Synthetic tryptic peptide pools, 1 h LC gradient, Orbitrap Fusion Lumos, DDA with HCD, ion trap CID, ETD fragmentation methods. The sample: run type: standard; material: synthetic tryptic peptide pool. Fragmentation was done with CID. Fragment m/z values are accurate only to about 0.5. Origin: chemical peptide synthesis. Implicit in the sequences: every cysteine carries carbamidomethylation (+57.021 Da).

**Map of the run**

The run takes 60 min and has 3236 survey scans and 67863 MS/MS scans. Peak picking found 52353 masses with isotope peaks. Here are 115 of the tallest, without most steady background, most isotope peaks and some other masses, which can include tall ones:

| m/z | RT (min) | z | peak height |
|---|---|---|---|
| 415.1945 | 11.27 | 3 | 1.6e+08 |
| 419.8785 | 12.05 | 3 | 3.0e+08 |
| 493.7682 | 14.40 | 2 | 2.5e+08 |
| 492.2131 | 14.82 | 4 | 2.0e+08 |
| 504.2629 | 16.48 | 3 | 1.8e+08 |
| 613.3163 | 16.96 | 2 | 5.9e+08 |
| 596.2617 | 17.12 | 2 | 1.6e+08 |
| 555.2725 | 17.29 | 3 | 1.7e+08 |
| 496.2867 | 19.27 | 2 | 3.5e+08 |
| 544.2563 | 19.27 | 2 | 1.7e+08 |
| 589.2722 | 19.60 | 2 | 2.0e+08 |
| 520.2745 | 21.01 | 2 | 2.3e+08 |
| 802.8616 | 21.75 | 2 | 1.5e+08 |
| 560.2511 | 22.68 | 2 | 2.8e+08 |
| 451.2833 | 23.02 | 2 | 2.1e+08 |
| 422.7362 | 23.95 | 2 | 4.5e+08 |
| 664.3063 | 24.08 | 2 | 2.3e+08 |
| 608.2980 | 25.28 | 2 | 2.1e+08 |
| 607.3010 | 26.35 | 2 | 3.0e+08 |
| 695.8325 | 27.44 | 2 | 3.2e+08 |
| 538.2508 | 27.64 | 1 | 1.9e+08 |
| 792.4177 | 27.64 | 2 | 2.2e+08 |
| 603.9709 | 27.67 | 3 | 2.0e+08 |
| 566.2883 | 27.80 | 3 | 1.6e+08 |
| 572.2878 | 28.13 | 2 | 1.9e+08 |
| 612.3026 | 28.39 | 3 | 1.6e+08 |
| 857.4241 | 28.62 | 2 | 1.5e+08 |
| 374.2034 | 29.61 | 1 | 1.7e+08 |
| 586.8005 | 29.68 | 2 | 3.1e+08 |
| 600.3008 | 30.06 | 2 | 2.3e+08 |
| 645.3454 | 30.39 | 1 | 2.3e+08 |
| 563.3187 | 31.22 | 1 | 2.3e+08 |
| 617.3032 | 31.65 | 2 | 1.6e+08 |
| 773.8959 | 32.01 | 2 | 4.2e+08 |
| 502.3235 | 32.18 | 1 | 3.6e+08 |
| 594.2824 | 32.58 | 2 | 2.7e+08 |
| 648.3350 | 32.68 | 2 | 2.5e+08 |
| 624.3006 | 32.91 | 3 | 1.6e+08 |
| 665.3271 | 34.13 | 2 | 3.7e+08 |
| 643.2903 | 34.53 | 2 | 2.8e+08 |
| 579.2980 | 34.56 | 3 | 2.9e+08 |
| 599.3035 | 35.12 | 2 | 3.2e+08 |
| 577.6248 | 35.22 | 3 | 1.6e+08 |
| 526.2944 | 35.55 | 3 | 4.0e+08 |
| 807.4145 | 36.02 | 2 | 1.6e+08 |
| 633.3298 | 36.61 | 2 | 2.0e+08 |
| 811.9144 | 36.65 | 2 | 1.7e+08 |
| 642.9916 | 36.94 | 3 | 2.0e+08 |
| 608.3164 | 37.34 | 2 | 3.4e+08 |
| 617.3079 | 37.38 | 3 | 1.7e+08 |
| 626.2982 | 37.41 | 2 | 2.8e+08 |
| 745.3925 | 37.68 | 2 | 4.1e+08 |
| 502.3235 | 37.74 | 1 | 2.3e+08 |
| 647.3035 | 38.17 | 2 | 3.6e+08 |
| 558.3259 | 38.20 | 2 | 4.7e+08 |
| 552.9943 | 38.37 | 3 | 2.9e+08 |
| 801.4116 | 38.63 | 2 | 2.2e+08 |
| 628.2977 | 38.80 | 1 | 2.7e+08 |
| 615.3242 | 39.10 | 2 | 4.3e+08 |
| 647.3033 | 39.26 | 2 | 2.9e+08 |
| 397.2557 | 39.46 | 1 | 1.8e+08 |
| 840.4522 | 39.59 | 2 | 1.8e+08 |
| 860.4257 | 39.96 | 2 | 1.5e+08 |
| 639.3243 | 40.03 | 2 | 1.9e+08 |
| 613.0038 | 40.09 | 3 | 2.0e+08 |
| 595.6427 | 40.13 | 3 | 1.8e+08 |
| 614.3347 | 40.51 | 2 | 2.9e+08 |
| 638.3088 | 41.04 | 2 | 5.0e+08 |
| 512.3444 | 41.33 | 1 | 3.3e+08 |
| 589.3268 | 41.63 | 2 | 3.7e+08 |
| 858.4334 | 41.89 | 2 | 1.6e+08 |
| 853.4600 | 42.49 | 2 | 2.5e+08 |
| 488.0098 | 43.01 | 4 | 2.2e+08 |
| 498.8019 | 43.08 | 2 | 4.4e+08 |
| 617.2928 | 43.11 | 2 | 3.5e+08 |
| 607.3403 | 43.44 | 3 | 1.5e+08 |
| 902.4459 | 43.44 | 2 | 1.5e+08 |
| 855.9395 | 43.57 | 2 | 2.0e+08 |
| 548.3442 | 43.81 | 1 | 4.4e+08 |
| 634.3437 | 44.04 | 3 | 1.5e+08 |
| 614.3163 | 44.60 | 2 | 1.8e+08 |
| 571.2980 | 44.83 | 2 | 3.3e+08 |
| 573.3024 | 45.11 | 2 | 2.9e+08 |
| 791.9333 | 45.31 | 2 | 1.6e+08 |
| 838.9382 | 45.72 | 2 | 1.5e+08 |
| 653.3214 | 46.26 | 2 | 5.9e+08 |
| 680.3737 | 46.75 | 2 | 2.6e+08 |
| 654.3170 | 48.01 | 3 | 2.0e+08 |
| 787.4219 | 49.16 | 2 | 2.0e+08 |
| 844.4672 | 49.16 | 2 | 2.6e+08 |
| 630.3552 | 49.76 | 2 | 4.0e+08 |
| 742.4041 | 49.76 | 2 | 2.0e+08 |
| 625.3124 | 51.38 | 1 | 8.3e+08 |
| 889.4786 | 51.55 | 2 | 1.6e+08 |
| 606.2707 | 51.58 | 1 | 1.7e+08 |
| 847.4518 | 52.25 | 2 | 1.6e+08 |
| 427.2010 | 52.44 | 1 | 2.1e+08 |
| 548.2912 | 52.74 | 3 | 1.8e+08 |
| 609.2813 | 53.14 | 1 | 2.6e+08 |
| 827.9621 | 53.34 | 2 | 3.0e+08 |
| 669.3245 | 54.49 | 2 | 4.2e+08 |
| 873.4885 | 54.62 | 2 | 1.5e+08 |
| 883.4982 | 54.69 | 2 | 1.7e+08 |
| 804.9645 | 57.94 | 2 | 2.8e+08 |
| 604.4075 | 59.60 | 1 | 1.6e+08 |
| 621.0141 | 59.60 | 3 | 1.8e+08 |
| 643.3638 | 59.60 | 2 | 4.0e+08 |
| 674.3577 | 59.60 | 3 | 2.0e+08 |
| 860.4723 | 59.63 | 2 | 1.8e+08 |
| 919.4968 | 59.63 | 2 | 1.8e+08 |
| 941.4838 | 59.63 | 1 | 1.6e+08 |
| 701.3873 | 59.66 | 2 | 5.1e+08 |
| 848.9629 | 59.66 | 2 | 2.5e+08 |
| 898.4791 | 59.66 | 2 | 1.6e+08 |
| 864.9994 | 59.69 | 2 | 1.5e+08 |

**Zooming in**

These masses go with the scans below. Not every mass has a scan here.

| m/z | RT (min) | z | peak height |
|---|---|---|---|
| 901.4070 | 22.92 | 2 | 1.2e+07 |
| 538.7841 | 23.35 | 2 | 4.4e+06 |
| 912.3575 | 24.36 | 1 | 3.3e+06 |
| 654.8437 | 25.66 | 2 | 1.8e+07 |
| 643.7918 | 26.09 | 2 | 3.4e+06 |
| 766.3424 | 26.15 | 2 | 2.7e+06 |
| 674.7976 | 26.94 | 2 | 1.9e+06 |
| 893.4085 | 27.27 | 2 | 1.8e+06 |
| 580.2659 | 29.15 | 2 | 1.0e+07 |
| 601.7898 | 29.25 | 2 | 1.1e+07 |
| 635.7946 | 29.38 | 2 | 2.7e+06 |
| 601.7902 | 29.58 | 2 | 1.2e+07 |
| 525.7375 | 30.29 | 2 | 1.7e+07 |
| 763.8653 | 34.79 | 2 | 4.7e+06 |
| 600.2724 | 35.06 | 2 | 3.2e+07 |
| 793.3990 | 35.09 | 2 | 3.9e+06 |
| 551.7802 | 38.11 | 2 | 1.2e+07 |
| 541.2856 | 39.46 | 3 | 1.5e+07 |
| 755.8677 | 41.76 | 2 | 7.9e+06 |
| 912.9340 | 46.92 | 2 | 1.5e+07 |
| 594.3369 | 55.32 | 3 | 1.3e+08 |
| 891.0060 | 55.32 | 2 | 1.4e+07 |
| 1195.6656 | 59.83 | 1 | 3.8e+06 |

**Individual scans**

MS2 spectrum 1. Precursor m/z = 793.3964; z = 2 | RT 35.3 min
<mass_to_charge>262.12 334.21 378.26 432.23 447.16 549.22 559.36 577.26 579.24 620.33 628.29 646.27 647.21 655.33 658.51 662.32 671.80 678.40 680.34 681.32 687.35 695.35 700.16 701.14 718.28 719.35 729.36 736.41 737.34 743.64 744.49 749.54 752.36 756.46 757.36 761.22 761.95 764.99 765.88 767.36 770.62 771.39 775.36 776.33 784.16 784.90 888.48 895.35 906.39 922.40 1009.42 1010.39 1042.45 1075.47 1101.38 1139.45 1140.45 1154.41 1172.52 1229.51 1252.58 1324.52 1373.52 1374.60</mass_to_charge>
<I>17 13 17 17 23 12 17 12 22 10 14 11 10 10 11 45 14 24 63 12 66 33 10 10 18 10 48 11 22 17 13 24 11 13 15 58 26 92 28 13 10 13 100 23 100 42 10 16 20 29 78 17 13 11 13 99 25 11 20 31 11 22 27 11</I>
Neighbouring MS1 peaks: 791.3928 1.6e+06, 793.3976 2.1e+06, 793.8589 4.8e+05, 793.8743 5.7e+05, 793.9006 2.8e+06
Matched peaks: 262.12 -> y2 +SR | 432.23 -> y4 +AV | 579.24 -> y5 +M[+15.9949] | 680.34 -> y6 +T | 922.40 -> y8 +EI | 1009.42 -> y9 +S | 1172.52 -> y10 +Y | 1229.51 -> y11 +G | 1373.52 -> y13 +GS | 687.35 -> y13++ | 577.26 -> b6 | 906.39 -> b9 +SEI | 1154.41 -> b11 +TM[+15.9949] | 1324.52 -> b13 +AV | 662.32 -> y6-H2O | 646.27 -> b7-H2O | 888.48 -> b9-H2O | 549.22 -> a6 | 775.36 -> b8-H2O or y7-H2O | 784.16 -> precursor-H2O++ | 681.32 -> y6 13C | 1010.39 -> y9 13C | 1374.60 -> y13 13C
Proposed peptide: VIGSGYSEITM[+15.9949]AVSR
Conf.: 0.99
Also possible: none close

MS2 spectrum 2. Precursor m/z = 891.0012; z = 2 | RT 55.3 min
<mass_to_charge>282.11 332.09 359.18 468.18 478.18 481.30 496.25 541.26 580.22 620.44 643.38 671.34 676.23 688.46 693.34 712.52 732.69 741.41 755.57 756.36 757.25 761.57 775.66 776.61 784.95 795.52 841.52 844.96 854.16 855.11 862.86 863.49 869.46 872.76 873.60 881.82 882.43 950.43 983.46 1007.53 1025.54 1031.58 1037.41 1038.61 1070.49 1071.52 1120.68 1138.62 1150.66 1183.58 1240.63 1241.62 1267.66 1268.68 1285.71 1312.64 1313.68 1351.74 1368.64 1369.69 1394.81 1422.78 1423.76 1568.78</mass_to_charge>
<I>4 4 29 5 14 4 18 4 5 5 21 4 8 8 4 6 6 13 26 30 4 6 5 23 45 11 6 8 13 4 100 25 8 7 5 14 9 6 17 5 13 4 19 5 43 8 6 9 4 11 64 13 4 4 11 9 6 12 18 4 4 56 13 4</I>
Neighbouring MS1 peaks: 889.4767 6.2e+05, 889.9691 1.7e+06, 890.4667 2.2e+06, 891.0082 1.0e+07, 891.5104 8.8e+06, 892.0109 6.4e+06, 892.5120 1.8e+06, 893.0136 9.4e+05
Matched peaks: 359.18 -> y3 +PDK | 496.25 -> y4 +H | 643.38 -> y5 +F | 756.36 -> y6 +L | 869.46 -> y7 +I | 983.46 -> y8 +N | 1070.49 -> y9 +S | 1183.58 -> y10 +L | 1240.63 -> y11 +G | 1368.64 -> y12 +Q | 741.41 -> y13++ +L | 1568.78 -> y14 +S | 784.95 -> y14++ | 841.52 -> y15++ +L | 541.26 -> b5 | 1025.54 -> b10 | 1138.62 -> b11 +L | 1285.71 -> b12 +F | 1422.78 -> b13 +H | 478.18 -> y4-H2O | 1351.74 -> y12-NH3 | 282.11 -> b3-H2O | 580.22 -> b6-H2O | 693.34 -> b7-H2O | 1007.53 -> b10-H2O | 1120.68 -> b11-H2O | 1267.66 -> b12-H2O | 1394.81 -> a13 | 881.82 -> precursor-H2O++ | 757.25 -> y6 13C | 1071.52 -> y9 13C | 1241.62 -> y11 13C | 1369.69 -> y12 13C | 1423.76 -> b13 13C
Proposed peptide: VLSLQGLSNILFHPDK
Conf.: 0.99
Also possible: none close

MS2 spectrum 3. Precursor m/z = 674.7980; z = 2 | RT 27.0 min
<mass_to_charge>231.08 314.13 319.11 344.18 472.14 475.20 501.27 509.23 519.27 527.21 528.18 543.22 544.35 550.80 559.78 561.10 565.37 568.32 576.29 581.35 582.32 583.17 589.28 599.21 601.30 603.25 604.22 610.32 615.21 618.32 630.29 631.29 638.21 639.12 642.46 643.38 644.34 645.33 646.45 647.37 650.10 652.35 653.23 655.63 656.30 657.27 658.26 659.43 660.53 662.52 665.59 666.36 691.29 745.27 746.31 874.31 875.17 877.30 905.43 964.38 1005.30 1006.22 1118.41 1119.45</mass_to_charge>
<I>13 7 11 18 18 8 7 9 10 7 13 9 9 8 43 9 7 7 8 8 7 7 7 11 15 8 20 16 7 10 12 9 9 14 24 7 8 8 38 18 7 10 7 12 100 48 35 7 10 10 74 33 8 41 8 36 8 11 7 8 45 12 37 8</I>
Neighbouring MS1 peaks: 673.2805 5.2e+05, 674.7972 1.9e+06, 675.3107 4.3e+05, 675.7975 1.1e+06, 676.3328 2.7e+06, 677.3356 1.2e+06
Matched peaks: 314.13 -> y3 +ASH | 472.14 -> y5 +SA | 601.30 -> y6 +E | 658.26 -> y7 +G | 745.27 -> y8 +S | 874.31 -> y9 +E | 1005.30 -> y10 +M | 1118.41 -> y11 +I | 559.78 -> y11++ | 231.08 -> b2 +MV | 344.18 -> b3 +I | 475.20 -> b4 +M | 604.22 -> b5 +E | 691.29 -> b6 +S | 877.30 -> b8 +GE | 964.38 -> b9 +S | 583.17 -> y6-H2O | 576.29 -> a5 | 665.59 -> precursor-H2O++ | 659.43 -> y7 13C | 746.31 -> y8 13C | 875.17 -> y9 13C | 1006.22 -> y10 13C | 1119.45 -> y11 13C
Proposed peptide: MVIMESGESAASH
Conf.: 0.99
Also possible: none close

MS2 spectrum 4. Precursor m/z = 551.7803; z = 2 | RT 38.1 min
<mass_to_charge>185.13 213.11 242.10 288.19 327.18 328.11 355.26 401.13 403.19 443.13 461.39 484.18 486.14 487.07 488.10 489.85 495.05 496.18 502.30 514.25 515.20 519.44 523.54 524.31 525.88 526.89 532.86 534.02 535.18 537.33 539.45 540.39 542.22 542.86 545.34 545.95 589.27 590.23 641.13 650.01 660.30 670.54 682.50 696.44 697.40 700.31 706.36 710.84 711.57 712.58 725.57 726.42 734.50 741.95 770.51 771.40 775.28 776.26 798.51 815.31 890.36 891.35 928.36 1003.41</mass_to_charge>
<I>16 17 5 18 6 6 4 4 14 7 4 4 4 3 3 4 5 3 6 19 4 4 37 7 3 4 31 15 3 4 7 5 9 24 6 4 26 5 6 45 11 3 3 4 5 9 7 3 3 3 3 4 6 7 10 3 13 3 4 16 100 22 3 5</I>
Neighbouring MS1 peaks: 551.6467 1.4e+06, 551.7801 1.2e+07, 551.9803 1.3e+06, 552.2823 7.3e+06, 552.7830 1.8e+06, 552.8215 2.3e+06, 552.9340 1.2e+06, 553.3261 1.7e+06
Matched peaks: 288.19 -> y2 +LR | 403.19 -> y3 +D | 589.27 -> y4 +W | 660.30 -> y5 +A | 775.28 -> y6 +D | 890.36 -> y7 +D | 1003.41 -> y8 +L | 213.11 -> b2 +VL | 328.11 -> b3 +D | 443.13 -> b4 +D | 514.25 -> b5 +A | 700.31 -> b6 +W | 815.31 -> b7 +D | 928.36 -> b8 +L | 185.13 -> a2 | 542.86 -> precursor-H2O++ | 515.20 -> b5 13C | 590.23 -> y4 13C | 776.26 -> y6 13C | 891.35 -> y7 13C
Proposed peptide: VLDDAWDLR
Conf.: 0.99
Also possible: none close

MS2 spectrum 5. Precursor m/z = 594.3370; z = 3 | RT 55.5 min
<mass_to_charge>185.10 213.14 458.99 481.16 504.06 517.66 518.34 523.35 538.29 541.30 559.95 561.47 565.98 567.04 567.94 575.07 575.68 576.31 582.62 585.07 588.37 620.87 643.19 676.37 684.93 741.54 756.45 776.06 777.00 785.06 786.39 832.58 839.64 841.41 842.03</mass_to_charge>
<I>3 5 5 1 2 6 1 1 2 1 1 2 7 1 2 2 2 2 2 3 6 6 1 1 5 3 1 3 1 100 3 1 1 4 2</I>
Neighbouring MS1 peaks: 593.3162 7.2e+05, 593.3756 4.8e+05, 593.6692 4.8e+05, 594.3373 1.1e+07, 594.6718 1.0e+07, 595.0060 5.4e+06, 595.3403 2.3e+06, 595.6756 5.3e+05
The same neutral mass as scan 2, at another charge and at about the same time. Recurring here: that scan's y13++, y14++ and y15++.
Matched peaks: 620.87 -> y11++ | 684.93 -> y12++ +Q | 741.54 -> y13++ +L | 785.06 -> y14++ +S | 841.41 -> y15++ +L | 213.14 -> b2 +VL | 776.06 -> y14-H2O++ | 185.10 -> a2 | 588.37 -> precursor-H2O+++
Proposed peptide: VLSLQGLSNILFHPDK
Conf.: 0.90
Also possible: none close

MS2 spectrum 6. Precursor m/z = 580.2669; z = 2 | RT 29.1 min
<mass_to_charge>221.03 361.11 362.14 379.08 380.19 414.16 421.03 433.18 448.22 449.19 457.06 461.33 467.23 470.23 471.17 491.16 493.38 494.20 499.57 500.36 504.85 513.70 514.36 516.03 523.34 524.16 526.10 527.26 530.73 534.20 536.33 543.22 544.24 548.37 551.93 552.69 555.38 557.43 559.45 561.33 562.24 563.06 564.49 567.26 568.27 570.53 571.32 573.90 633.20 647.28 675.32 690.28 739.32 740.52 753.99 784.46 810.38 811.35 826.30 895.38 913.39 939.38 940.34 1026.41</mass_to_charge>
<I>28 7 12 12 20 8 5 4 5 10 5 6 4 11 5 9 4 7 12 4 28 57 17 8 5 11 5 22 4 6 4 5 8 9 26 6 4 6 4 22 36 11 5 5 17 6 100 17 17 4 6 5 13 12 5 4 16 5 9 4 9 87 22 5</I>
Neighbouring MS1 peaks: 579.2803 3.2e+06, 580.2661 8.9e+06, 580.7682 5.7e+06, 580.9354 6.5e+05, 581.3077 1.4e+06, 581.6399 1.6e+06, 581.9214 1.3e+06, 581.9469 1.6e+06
Matched peaks: 221.03 -> y2 +SD | 421.03 -> y4 +AE | 633.20 -> y6 +PD | 524.16 -> y9++ +YHL | 414.16 -> b3 +IYH | 527.26 -> b4 +L | 739.32 -> b6 +PD | 810.38 -> b7 +A | 939.38 -> b8 +E | 470.23 -> b8++ | 1026.41 -> b9 +S | 513.70 -> b9++ | 571.32 -> precursor-H2O++ | 811.35 -> b7 13C | 940.34 -> b8 13C
Proposed peptide: IYHLPDAESD
Conf.: 0.99
Also possible: none close

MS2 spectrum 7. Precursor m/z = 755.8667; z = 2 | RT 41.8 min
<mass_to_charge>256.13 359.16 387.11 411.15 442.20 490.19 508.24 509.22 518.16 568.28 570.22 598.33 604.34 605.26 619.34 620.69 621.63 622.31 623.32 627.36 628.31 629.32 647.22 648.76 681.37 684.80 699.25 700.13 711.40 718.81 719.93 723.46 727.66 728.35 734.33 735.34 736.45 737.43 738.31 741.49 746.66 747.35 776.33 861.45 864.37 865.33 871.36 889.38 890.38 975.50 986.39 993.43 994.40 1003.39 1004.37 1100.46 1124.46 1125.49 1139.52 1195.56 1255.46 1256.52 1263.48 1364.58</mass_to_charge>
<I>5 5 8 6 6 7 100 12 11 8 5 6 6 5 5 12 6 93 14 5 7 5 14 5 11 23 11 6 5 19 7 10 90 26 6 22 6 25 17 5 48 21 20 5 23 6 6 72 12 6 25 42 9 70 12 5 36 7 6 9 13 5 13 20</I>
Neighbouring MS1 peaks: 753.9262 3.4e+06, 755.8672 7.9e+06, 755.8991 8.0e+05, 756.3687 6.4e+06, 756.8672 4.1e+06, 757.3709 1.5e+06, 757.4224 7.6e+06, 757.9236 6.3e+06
Matched peaks: 411.15 -> y3 +YTK | 508.24 -> y4 +P | 622.31 -> y5 +N | 735.34 -> y6 +L | 864.37 -> y7 +E | 993.43 -> y8 +E | 1124.46 -> y9 +M | 1255.46 -> y10 +M | 628.31 -> y10++ | 684.80 -> y11++ +L | 256.13 -> b3 +AAL | 387.11 -> b4 +M | 518.16 -> b5 +M | 647.22 -> b6 +E | 776.33 -> b7 +E | 889.38 -> b8 +L | 1003.39 -> b9 +N | 1100.46 -> b10 +P | 1263.48 -> b11 +Y | 1364.58 -> b12 +T | 604.34 -> y5-H2O | 711.40 -> y12-H2O++ | 871.36 -> b8-H2O | 986.39 -> b9-NH3 | 359.16 -> a4 | 861.45 -> a8 | 746.66 -> precursor-H2O++ | 509.22 -> y4 13C | 623.32 -> y5 13C | 736.45 -> y6 13C | 865.33 -> y7 13C | 890.38 -> b8 13C | 994.40 -> y8 13C | 1004.37 -> b9 13C | 1125.49 -> y9 13C | 1256.52 -> y10 13C
Proposed peptide: AALMMEELNPYTK
Conf.: 0.99
Also possible: none close

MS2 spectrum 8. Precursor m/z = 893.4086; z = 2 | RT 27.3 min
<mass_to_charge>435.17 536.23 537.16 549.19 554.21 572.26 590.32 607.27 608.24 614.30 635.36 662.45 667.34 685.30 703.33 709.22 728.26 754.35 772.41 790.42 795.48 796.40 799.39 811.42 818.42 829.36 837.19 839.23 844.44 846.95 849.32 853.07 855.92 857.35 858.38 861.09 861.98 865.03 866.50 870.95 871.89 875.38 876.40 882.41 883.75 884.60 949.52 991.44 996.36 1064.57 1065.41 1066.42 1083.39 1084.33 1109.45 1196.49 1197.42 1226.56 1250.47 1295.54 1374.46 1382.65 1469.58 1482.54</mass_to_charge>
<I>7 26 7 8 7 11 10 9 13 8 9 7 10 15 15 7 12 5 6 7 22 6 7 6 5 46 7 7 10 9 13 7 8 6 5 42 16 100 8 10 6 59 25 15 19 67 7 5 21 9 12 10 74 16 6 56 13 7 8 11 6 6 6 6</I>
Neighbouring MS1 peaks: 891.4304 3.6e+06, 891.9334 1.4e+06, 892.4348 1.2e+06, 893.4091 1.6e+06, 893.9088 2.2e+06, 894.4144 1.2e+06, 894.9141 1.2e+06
Matched peaks: 435.17 -> y3 +MER | 536.23 -> y4 +T | 635.36 -> y5 +V | 795.48 -> y6 +C | 882.41 -> y7 +S | 996.36 -> y8 +N | 1083.39 -> y9 +S | 1196.49 -> y10 +I | 1295.54 -> y11 +V | 1382.65 -> y12 +S | 1469.58 -> y13 +S | 799.39 -> y14++ +Q | 590.32 -> b6 | 703.33 -> b7 +I | 790.42 -> b8 +S | 991.44 -> b10 +NS | 1250.47 -> b12 +CV | 1482.54 -> b14 +TM | 1065.41 -> y9-H2O | 572.26 -> b6-H2O | 685.30 -> b7-H2O | 772.41 -> b8-H2O | 884.60 -> precursor-H2O++ | 537.16 -> y4 13C | 796.40 -> y6 13C | 1084.33 -> y9 13C | 1197.42 -> y10 13C
Proposed peptide: TSQSSVISNSCVTMER
Conf.: 0.99
Also possible: none close

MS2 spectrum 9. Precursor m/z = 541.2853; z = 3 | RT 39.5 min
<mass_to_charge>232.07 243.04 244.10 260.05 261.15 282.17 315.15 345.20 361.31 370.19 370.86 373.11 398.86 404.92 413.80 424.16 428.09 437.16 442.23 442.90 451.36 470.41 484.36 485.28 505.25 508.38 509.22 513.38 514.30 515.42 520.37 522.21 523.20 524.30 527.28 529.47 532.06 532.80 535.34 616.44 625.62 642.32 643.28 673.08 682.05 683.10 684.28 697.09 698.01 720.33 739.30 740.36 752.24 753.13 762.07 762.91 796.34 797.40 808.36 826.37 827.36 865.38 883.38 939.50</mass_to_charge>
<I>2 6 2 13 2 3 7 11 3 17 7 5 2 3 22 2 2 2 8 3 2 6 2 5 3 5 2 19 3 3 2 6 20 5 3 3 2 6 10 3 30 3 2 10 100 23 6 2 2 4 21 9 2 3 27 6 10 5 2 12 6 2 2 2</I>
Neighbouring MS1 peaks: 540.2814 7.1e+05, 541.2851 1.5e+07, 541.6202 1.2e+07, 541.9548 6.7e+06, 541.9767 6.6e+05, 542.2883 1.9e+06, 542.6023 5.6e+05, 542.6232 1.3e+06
Matched peaks: 642.32 -> y6 | 739.30 -> y7 +P | 370.19 -> y7++ | 826.37 -> y8 +S | 413.80 -> y8++ | 939.50 -> y9 +I | 625.62 -> y11++ +YF | 762.07 -> y13++ +CL | 373.11 -> b3 +VCL | 796.34 -> b6 +YFI | 883.38 -> b7 +S | 442.23 -> b7++ | 523.20 -> y5-H2O | 865.38 -> b7-H2O | 345.20 -> a3 | 260.05 -> b2 or y2 | 682.05 -> y12++ or b12++ | 740.36 -> y7 13C | 797.40 -> b6 13C | 827.36 -> y8 13C
Proposed peptide: VCLYFISPTGHSLK
Conf.: 0.99
Also possible: none close

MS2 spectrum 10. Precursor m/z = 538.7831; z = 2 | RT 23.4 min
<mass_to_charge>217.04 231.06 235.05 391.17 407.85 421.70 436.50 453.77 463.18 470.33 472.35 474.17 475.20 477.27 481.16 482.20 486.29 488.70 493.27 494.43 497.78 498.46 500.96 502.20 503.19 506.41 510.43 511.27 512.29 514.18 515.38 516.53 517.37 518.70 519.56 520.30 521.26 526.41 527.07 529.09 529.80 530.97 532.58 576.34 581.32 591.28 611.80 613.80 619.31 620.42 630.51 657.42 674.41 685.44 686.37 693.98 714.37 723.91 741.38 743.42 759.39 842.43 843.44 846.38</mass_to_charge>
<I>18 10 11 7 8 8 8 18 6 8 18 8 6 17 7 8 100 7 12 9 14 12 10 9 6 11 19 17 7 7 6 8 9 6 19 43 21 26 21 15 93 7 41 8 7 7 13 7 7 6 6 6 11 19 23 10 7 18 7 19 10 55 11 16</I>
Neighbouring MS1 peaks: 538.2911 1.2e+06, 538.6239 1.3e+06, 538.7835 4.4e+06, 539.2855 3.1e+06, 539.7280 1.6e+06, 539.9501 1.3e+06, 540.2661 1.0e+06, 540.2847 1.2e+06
Matched peaks: 235.05 -> y2 +ES | 391.17 -> y4 +GV | 591.28 -> y6 +SL | 846.38 -> y8 +VR | 231.06 -> b2 +TE | 486.29 -> b4 +VR | 686.37 -> b6 +SL | 743.42 -> b7 +G | 842.43 -> b8 +V | 217.04 -> y2-H2O | 529.80 -> precursor-H2O++ | 843.44 -> b8 13C
Proposed peptide: TEVRSLGVES
Conf.: 0.99
Also possible: none close

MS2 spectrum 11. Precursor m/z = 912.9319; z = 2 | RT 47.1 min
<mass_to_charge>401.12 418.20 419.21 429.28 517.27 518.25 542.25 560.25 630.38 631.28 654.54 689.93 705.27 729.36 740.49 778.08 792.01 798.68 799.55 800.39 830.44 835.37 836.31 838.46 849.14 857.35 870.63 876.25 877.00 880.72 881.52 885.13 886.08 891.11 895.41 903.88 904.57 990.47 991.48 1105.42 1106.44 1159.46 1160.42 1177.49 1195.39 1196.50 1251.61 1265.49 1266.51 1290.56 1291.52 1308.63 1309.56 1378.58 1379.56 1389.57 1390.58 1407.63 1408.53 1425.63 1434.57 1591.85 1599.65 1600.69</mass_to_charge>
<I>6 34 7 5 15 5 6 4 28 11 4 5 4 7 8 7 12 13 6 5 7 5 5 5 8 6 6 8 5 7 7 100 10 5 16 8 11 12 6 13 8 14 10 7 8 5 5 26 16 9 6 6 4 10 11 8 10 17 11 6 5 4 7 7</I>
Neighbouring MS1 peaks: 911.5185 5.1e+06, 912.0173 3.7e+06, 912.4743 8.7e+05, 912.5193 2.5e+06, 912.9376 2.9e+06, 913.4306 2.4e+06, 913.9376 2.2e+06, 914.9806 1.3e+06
Matched peaks: 418.20 -> y4 | 517.27 -> y5 +V | 630.38 -> y6 +L | 729.36 -> y7 +V | 830.44 -> y8 +T | 990.47 -> y9 +C | 1105.42 -> y10 +D | 1265.49 -> y11 +C | 1378.58 -> y12 +L | 689.93 -> y12++ | 792.01 -> y14++ +GF | 560.25 -> b5 | 835.37 -> b7 +CD | 1195.39 -> b10 +CTV | 1308.63 -> b11 +L | 1407.63 -> b12 +V | 401.12 -> y4-NH3 | 429.28 -> b4-H2O | 542.25 -> b5-H2O | 1177.49 -> b10-H2O | 1290.56 -> b11-H2O | 1389.57 -> b12-H2O | 903.88 -> precursor-H2O++ | 518.25 -> y5 13C | 631.28 -> y6 13C | 991.48 -> y9 13C | 1106.44 -> y10 13C | 1196.50 -> b10 13C | 1266.51 -> y11 13C | 1291.52 -> b11-H2O 13C | 1309.56 -> b11 13C | 1408.53 -> b12 13C
Proposed peptide: ELGFLCDCTVLVGDAR
Conf.: 0.99
Also possible: none close

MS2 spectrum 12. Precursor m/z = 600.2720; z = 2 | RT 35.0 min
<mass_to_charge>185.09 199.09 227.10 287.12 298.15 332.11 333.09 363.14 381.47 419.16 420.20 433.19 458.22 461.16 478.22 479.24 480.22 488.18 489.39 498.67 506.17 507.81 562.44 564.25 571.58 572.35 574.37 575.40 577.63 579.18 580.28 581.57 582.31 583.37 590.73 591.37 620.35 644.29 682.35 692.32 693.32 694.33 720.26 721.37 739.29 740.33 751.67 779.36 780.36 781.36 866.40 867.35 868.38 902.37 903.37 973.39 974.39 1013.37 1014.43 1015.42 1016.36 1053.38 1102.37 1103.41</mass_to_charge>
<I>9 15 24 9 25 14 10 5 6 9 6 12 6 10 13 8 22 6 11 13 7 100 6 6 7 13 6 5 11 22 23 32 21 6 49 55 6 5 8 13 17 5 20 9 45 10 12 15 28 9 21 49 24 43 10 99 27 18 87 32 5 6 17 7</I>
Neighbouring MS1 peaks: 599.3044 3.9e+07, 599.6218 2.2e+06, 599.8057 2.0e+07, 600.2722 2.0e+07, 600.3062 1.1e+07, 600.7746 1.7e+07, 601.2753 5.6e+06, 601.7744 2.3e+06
Matched peaks: 480.22 -> y3 +FWK | 682.35 -> y5 +SD | 739.29 -> y6 +G | 902.37 -> y7 +Y | 973.39 -> y8 +A | 1102.37 -> y9 +E | 227.10 -> b2 +PE | 298.15 -> b3 +A | 461.16 -> b4 +Y | 720.26 -> b7 +GSD | 867.35 -> b8 +F | 1053.38 -> b9 +W | 199.09 -> a2 | 433.19 -> a4 | 591.37 -> precursor-H2O++ | 721.37 -> b7 13C | 740.33 -> y6 13C | 868.38 -> b8 13C | 903.37 -> y7 13C | 974.39 -> y8 13C | 1103.41 -> y9 13C
Proposed peptide: PEAYGSDFWK
Conf.: 0.99
Also possible: none close

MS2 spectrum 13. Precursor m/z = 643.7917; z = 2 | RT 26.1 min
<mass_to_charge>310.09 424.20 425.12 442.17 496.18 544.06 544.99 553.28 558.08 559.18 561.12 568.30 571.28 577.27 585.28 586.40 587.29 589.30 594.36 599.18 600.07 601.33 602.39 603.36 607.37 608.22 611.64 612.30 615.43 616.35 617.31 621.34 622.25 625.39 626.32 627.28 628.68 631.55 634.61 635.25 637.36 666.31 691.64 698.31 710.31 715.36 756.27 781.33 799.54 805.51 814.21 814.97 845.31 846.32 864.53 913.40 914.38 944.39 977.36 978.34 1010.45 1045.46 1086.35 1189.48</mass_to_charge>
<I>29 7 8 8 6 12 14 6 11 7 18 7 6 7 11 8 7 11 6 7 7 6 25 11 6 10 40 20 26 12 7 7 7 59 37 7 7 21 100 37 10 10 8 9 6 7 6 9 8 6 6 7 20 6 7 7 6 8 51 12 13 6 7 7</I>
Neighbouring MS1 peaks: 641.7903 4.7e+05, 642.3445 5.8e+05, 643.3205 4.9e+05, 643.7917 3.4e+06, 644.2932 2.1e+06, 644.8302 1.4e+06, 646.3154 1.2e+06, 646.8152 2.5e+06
Matched peaks: 310.09 -> y2 +YK | 425.12 -> y3 +D | 585.28 -> y4 +C | 698.31 -> y5 +L | 845.31 -> y6 +M[+15.9949] | 944.39 -> y7 +V | 1045.46 -> y8 +T | 1189.48 -> y10 +GS | 442.17 -> b5 | 589.30 -> b6 +M[+15.9949] | 977.36 -> b9 +LCD | 424.20 -> b5-H2O | 571.28 -> b6-H2O | 634.61 -> precursor-H2O++ | 846.32 -> y6 13C | 978.34 -> b9 13C
Proposed peptide: PGSTVM[+15.9949]LCDYK
Conf.: 0.99
Also possible: none close

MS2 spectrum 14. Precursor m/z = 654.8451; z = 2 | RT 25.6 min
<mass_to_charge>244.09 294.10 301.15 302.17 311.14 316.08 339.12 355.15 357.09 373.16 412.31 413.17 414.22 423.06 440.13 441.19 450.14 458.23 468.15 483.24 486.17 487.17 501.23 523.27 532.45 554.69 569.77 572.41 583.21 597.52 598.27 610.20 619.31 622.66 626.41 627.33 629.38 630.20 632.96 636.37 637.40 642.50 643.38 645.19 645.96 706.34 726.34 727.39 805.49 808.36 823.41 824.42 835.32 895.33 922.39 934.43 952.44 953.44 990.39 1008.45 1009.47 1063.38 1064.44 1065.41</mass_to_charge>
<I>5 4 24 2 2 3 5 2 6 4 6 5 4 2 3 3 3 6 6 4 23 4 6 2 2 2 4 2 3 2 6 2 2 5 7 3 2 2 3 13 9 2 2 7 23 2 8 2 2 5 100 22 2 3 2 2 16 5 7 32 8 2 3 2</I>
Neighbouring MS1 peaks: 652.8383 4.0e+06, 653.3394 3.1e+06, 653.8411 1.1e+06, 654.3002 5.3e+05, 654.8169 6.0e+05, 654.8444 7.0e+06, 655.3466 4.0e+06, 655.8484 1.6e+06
Matched peaks: 301.15 -> y3 +PGK | 414.22 -> y4 +L | 501.23 -> y5 +S | 572.41 -> y6 +A | 629.38 -> y7 +G | 726.34 -> y8 +P | 823.41 -> y9 +P | 412.31 -> y9++ | 952.44 -> y10 +E | 569.77 -> y12++ +GE | 598.27 -> y13++ +G | 357.09 -> b4 | 486.17 -> b5 +E | 583.21 -> b6 +P | 808.36 -> b9 +PGA | 895.33 -> b10 +S | 1008.45 -> b11 +L | 483.24 -> y5-H2O | 934.43 -> y10-H2O | 1064.44 -> y11-NH3 | 339.12 -> b4-H2O | 468.15 -> b5-H2O | 990.39 -> b11-H2O | 458.23 -> a5 | 645.96 -> precursor-H2O++ | 487.17 -> b5 13C | 727.39 -> y8 13C | 824.42 -> y9 13C | 953.44 -> y10 13C | 1009.47 -> b11 13C | 1065.41 -> y11-NH3 13C
Proposed peptide: LGGEEPPGASLPGK
Conf.: 0.99
Also possible: none close

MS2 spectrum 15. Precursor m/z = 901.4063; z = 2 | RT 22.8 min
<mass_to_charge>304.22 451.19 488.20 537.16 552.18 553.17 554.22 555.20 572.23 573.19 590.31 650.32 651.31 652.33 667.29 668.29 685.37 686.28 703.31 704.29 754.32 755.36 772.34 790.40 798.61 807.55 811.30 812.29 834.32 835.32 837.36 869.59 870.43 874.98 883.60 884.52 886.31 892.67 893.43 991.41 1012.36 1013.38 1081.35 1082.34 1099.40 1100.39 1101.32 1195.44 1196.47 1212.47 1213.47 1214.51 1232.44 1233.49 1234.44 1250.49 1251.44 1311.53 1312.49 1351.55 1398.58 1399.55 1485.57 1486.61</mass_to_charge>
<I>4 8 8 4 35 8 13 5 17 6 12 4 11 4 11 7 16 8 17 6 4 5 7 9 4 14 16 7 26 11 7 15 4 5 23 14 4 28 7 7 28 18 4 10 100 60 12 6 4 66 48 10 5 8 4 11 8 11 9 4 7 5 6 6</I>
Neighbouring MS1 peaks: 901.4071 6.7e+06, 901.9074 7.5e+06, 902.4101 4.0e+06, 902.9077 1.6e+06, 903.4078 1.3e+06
Compared with scan 8, the neutral mass is about 16.00 Da heavier. The peaks in common include scan 8's b6, b7, b8, b10 and b12. Moved by the same mass: scan 8's y3 to 451.19, y4 to 552.18, y5 to 651.31, y6 to 811.30, y8 to 1012.36.
Matched peaks: 304.22 -> y2 +ER | 451.19 -> y3 +M[+15.9949] | 552.18 -> y4 +T | 651.31 -> y5 +V | 811.30 -> y6 +C | 1012.36 -> y8 +NS | 1099.40 -> y9 +S | 1212.47 -> y10 +I | 1311.53 -> y11 +V | 1398.58 -> y12 +S | 1485.57 -> y13 +S | 807.55 -> y14++ +Q | 590.31 -> b6 | 703.31 -> b7 +I | 790.40 -> b8 +S | 991.41 -> b10 +NS | 1250.49 -> b12 +CV | 1351.55 -> b13 +T | 1081.35 -> y9-H2O | 1082.34 -> y9-NH3 | 1195.44 -> y10-NH3 | 572.23 -> b6-H2O | 685.37 -> b7-H2O | 772.34 -> b8-H2O | 886.31 -> b9-H2O | 1232.44 -> b12-H2O | 1233.49 -> b12-NH3 | 892.67 -> precursor-H2O++ | 553.17 -> y4 13C | 652.33 -> y5 13C | 704.29 -> b7 13C | 812.29 -> y6 13C | 1013.38 -> y8 13C | 1100.39 -> y9 13C | 1196.47 -> y10-NH3 13C | 1213.47 -> y10 13C | 1234.44 -> b12-NH3 13C | 1251.44 -> b12 13C | 1312.49 -> y11 13C | 1399.55 -> y12 13C | 1486.61 -> y13 13C
Proposed peptide: TSQSSVISNSCVTM[+15.9949]ER
Conf.: 0.99
Also possible: none close

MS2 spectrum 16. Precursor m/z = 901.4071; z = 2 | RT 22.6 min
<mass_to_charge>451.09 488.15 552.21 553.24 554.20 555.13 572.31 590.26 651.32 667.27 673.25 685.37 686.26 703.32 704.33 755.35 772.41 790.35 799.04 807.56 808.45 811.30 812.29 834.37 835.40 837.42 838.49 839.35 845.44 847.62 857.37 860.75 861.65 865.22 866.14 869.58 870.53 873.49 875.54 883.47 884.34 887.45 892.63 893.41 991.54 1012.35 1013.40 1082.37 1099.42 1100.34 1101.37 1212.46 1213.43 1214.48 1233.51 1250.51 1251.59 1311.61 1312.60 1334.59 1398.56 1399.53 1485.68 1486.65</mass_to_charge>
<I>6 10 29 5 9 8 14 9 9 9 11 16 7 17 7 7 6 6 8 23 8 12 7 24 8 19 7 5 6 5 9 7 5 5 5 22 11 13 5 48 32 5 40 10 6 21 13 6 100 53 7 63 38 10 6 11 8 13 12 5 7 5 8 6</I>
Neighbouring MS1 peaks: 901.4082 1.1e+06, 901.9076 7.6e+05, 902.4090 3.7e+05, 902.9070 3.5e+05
The same precursor as scan 15 and at about the same time. The peaks in common include scan 15's y6, y8, y9, y10, y11, y12, y13 and y14++.
Matched peaks: 451.09 -> y3 +M[+15.9949]ER | 552.21 -> y4 +T | 651.32 -> y5 +V | 811.30 -> y6 +C | 1012.35 -> y8 +NS | 1099.42 -> y9 +S | 1212.46 -> y10 +I | 1311.61 -> y11 +V | 1398.56 -> y12 +S | 1485.68 -> y13 +S | 807.56 -> y14++ +Q | 590.26 -> b6 | 703.32 -> b7 +I | 790.35 -> b8 +S | 991.54 -> b10 +NS | 1250.51 -> b12 +CV | 1082.37 -> y9-NH3 | 572.31 -> b6-H2O | 685.37 -> b7-H2O | 772.41 -> b8-H2O | 887.45 -> b9-NH3 | 1233.51 -> b12-NH3 | 1334.59 -> b13-NH3 | 892.63 -> precursor-H2O++ | 553.24 -> y4 13C | 704.33 -> b7 13C | 812.29 -> y6 13C | 1013.40 -> y8 13C | 1100.34 -> y9 13C | 1213.43 -> y10 13C | 1251.59 -> b12 13C | 1312.60 -> y11 13C | 1399.53 -> y12 13C | 1486.65 -> y13 13C
Proposed peptide: TSQSSVISNSCVTM[+15.9949]ER
Conf.: 0.99
Also possible: none close

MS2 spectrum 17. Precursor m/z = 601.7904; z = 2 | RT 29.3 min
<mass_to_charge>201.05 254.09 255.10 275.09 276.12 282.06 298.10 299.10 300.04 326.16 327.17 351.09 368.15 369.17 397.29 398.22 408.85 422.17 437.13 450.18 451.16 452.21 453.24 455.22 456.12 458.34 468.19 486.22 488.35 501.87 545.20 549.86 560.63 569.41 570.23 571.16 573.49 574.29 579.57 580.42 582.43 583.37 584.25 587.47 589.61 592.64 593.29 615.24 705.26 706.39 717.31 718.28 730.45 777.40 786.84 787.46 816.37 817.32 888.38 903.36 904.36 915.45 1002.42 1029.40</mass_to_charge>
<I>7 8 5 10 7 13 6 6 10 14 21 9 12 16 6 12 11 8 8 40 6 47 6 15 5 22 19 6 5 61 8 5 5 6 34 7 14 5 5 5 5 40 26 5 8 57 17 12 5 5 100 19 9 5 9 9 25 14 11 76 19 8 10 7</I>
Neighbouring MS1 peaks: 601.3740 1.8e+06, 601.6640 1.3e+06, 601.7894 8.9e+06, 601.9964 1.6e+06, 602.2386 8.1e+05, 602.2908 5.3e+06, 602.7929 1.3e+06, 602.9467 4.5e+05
Matched peaks: 255.10 -> y2 +VH | 368.15 -> y3 +L | 455.22 -> y4 +S | 570.23 -> y5 +D | 717.31 -> y6 +M[+15.9949] | 816.37 -> y7 +V | 408.85 -> y7++ | 903.36 -> y8 +S | 452.21 -> y8++ | 1002.42 -> y9 +V | 501.87 -> y9++ | 201.05 -> b2 +EA | 300.04 -> b3 +V | 486.22 -> b5 +SV | 437.13 -> y4-H2O | 282.06 -> b3-H2O | 369.17 -> b4-H2O | 468.19 -> b5-H2O | 615.24 -> b6-H2O | 1029.40 -> b10-H2O | 592.64 -> precursor-H2O++ | 456.12 -> y4 13C | 571.16 -> y5 13C | 718.28 -> y6 13C | 904.36 -> y8 13C
Proposed peptide: EAVSVM[+15.9949]DSLVH
Conf.: 0.99
Also possible: none close

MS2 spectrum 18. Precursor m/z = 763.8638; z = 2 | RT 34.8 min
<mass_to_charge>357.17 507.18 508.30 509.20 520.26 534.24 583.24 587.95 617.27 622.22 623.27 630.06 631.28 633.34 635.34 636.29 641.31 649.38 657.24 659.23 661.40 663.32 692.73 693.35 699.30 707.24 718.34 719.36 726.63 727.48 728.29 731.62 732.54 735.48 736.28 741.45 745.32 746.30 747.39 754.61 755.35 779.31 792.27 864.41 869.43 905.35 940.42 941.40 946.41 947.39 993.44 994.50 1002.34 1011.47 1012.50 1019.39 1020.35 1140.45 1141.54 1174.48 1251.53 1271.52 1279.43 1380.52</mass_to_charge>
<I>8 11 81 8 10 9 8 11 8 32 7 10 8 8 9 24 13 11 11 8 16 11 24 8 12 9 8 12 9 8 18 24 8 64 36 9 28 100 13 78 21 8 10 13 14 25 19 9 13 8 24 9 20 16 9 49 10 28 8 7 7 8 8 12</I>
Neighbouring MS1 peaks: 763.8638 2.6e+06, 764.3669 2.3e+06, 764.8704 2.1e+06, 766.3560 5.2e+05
Against scan 7, this peptide measures about 15.99 Da heavier. Shared peaks include that scan's y4, y5, y6, y7 and y8. Moved by the same mass: that scan's b5 to 534.24, b6 to 663.32, b7 to 792.27, b8 to 905.35, b9 to 1019.39.
Matched peaks: 508.30 -> y4 | 622.22 -> y5 +N | 735.48 -> y6 +L | 864.41 -> y7 +E | 993.44 -> y8 +E | 1140.45 -> y9 +M[+15.9949] | 1271.52 -> y10 +M | 636.29 -> y10++ | 692.73 -> y11++ +L | 728.29 -> y12++ +A | 534.24 -> b5 | 663.32 -> b6 +E | 792.27 -> b7 +E | 905.35 -> b8 +L | 1019.39 -> b9 +N | 1279.43 -> b11 +PY | 1380.52 -> b12 +T | 718.34 -> y6-NH3 | 1002.34 -> b9-NH3 | 1251.53 -> a11 | 754.61 -> precursor-H2O++ | 509.20 -> y4 13C | 623.27 -> y5 13C | 736.28 -> y6 13C | 994.50 -> y8 13C | 1020.35 -> b9 13C | 1141.54 -> y9 13C
Proposed peptide: AALMM[+15.9949]EELNPYTK
Conf.: 0.95
Also possible: none close

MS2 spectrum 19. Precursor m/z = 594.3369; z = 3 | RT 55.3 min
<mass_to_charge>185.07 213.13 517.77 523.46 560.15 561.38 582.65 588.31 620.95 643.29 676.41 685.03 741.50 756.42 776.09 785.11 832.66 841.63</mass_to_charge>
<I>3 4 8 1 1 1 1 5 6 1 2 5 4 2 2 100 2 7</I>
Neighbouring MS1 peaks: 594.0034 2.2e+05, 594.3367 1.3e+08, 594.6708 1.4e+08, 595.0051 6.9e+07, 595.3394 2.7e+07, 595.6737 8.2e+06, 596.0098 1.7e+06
Same precursor as scan 5 and at about the same time. The peaks in common include scan 5's b2, y11++, y12++, y13++, y14++ and y15++.
Matched peaks: 643.29 -> y5 | 756.42 -> y6 +L | 620.95 -> y11++ | 685.03 -> y12++ +Q | 741.50 -> y13++ +L | 785.11 -> y14++ +S | 841.63 -> y15++ +L | 213.13 -> b2 +VL | 776.09 -> y14-H2O++ | 185.07 -> a2 | 588.31 -> precursor-H2O+++
Proposed peptide: VLSLQGLSNILFHPDK
Conf.: 0.90
Also possible: none close

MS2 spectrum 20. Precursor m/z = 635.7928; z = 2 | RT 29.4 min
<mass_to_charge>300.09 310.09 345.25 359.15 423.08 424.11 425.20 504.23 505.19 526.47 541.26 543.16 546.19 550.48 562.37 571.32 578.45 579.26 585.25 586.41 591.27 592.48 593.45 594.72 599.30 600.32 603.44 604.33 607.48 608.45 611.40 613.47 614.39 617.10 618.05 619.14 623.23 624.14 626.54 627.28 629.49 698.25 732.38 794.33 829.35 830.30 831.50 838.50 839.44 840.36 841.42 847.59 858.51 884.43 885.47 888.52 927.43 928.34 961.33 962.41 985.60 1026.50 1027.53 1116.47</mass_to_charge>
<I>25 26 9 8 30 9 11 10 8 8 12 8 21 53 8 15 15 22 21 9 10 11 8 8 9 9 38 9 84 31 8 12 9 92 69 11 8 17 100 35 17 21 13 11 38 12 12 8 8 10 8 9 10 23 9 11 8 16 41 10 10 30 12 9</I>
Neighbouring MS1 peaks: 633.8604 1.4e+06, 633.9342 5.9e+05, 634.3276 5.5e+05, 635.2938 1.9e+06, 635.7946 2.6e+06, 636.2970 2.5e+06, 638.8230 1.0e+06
Compared with scan 13, the neutral mass is about 16.00 Da lighter. Shared peaks include that scan's y2, y3, y4 and y5. Shifted by that mass: that scan's b9 to 961.33, y6 to 829.35, y7 to 928.34.
Matched peaks: 310.09 -> y2 +YK | 425.20 -> y3 +D | 585.25 -> y4 +C | 698.25 -> y5 +L | 829.35 -> y6 +M | 928.34 -> y7 +V | 1116.47 -> y9 +ST | 961.33 -> b9 | 626.54 -> precursor-H2O++ | 586.41 -> y4 13C | 830.30 -> y6 13C | 962.41 -> b9 13C
Proposed peptide: PGSTVMLCDYK
Conf.: 0.99
Also possible: none close

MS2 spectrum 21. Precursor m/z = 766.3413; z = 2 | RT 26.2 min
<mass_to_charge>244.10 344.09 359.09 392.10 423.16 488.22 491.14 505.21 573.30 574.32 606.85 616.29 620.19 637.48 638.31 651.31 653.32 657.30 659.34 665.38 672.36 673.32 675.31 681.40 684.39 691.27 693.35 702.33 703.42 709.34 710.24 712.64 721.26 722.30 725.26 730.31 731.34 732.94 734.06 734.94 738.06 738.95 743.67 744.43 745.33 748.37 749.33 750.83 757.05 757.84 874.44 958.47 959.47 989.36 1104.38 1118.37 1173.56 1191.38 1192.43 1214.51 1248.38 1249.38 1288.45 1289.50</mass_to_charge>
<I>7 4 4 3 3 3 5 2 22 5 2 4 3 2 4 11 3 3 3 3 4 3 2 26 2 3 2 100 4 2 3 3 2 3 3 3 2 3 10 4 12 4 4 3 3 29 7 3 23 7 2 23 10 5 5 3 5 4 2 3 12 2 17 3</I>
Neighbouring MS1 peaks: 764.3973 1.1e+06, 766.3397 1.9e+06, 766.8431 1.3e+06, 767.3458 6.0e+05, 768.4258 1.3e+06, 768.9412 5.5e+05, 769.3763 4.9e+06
Matched peaks: 244.10 -> y2 +PK | 359.09 -> y3 +D | 488.22 -> y4 +E | 616.29 -> y5 +Q | 745.33 -> y6 +E | 874.44 -> y7 +E | 989.36 -> y8 +D | 1104.38 -> y9 +D | 1191.38 -> y10 +S | 1248.38 -> y11 +G | 681.40 -> y12++ +L | 738.06 -> y13++ +L | 1288.45 -> b12 | 757.05 -> precursor-H2O++ | 1192.43 -> y10 13C | 1249.38 -> y11 13C | 1289.50 -> b12 13C
Proposed peptide: GLLGSDDEEQEDPK
Conf.: 0.99
Also possible: none close

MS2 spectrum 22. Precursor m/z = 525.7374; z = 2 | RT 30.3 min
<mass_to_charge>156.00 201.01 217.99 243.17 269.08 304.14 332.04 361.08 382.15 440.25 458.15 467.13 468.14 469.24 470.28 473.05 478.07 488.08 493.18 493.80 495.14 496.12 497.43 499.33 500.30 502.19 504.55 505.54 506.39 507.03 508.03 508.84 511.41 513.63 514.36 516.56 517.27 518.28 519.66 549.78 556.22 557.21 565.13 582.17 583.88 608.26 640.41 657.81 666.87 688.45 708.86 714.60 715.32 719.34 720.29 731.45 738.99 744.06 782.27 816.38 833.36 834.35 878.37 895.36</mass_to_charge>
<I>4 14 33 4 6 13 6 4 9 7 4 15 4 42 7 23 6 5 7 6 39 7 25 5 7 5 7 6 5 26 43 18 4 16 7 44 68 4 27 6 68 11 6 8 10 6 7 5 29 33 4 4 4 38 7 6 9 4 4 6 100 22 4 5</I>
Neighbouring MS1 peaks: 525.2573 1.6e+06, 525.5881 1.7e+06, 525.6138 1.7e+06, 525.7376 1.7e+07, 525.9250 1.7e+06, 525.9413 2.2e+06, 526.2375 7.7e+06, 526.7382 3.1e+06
Matched peaks: 156.00 -> y1 +H | 269.08 -> y2 +L | 382.15 -> y3 +L | 469.24 -> y4 +S | 556.22 -> y5 +S | 719.34 -> y6 +Y | 833.36 -> y7 +N | 497.43 -> y8++ +C | 217.99 -> b2 +GC | 332.04 -> b3 +N | 495.14 -> b4 +Y | 582.17 -> b5 +S | 782.27 -> b7 +SL | 895.36 -> b8 +L | 816.38 -> y7-NH3 | 201.01 -> b2-NH3 | 478.07 -> b4-NH3 | 565.13 -> b5-NH3 | 878.37 -> b8-NH3 | 304.14 -> a3 | 467.13 -> a4 | 516.56 -> precursor-H2O++ | 470.28 -> y4 13C | 496.12 -> b4 13C | 557.21 -> y5 13C | 720.29 -> y6 13C | 834.35 -> y7 13C
Proposed peptide: GCNYSSLLH
Conf.: 0.99
Also possible: none close

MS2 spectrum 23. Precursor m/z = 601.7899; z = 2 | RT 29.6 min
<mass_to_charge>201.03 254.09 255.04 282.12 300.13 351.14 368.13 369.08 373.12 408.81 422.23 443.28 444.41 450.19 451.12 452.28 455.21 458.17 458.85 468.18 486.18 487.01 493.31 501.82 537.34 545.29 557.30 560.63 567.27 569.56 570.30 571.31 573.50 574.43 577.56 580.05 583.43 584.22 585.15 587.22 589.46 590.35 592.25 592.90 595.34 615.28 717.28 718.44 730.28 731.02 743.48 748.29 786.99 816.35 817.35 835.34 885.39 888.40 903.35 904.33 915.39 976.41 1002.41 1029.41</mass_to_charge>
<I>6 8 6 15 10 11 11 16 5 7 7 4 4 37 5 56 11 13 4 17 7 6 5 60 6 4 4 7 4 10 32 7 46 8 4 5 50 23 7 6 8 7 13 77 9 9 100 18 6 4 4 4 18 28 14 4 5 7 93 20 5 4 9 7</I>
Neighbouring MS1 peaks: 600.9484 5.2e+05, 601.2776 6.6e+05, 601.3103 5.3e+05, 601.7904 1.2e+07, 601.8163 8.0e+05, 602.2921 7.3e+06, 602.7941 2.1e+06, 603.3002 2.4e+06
The same precursor as scan 17 and at about the same time. Shared peaks include that scan's y5, y6, y7, y7++, y8, y8++, y9 and y9++.
Matched peaks: 368.13 -> y3 +LVH | 455.21 -> y4 +S | 570.30 -> y5 +D | 717.28 -> y6 +M[+15.9949] | 816.35 -> y7 +V | 408.81 -> y7++ | 903.35 -> y8 +S | 452.28 -> y8++ | 1002.41 -> y9 +V | 501.82 -> y9++ | 537.34 -> y10++ +A | 201.03 -> b2 +EA | 300.13 -> b3 +V | 486.18 -> b5 +SV | 748.29 -> b7 +M[+15.9949]D | 835.34 -> b8 +S | 351.14 -> y3-NH3 | 885.39 -> y8-H2O | 282.12 -> b3-H2O | 369.08 -> b4-H2O | 468.18 -> b5-H2O | 615.28 -> b6-H2O | 730.28 -> b7-H2O | 1029.41 -> b10-H2O | 592.90 -> precursor-H2O++ | 571.31 -> y5 13C | 718.44 -> y6 13C | 904.33 -> y8 13C
Proposed peptide: EAVSVM[+15.9949]DSLVH
Conf.: 0.99
Also possible: none close

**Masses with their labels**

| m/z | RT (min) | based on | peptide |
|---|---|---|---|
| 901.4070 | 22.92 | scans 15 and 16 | TSQSSVISNSCVTM[+15.9949]ER |
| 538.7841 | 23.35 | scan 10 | TEVRSLGVES |
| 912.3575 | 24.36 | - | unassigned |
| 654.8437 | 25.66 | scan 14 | LGGEEPPGASLPGK |
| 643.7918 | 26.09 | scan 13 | PGSTVM[+15.9949]LCDYK |
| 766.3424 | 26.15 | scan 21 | GLLGSDDEEQEDPK |
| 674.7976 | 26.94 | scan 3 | MVIMESGESAASH |
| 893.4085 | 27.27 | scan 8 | TSQSSVISNSCVTMER |
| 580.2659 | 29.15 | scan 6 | IYHLPDAESD |
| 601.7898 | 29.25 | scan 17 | EAVSVM[+15.9949]DSLVH |
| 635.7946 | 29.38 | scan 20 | PGSTVMLCDYK |
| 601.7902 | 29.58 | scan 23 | EAVSVM[+15.9949]DSLVH |
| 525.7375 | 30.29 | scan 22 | GCNYSSLLH |
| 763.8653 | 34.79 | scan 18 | AALMM[+15.9949]EELNPYTK |
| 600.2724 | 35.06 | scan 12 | PEAYGSDFWK |
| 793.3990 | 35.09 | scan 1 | VIGSGYSEITM[+15.9949]AVSR |
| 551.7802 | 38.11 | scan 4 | VLDDAWDLR |
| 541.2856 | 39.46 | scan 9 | VCLYFISPTGHSLK |
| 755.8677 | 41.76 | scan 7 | AALMMEELNPYTK |
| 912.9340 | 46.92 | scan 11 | ELGFLCDCTVLVGDAR |
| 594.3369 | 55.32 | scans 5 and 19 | VLSLQGLSNILFHPDK |
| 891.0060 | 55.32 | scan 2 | VLSLQGLSNILFHPDK |
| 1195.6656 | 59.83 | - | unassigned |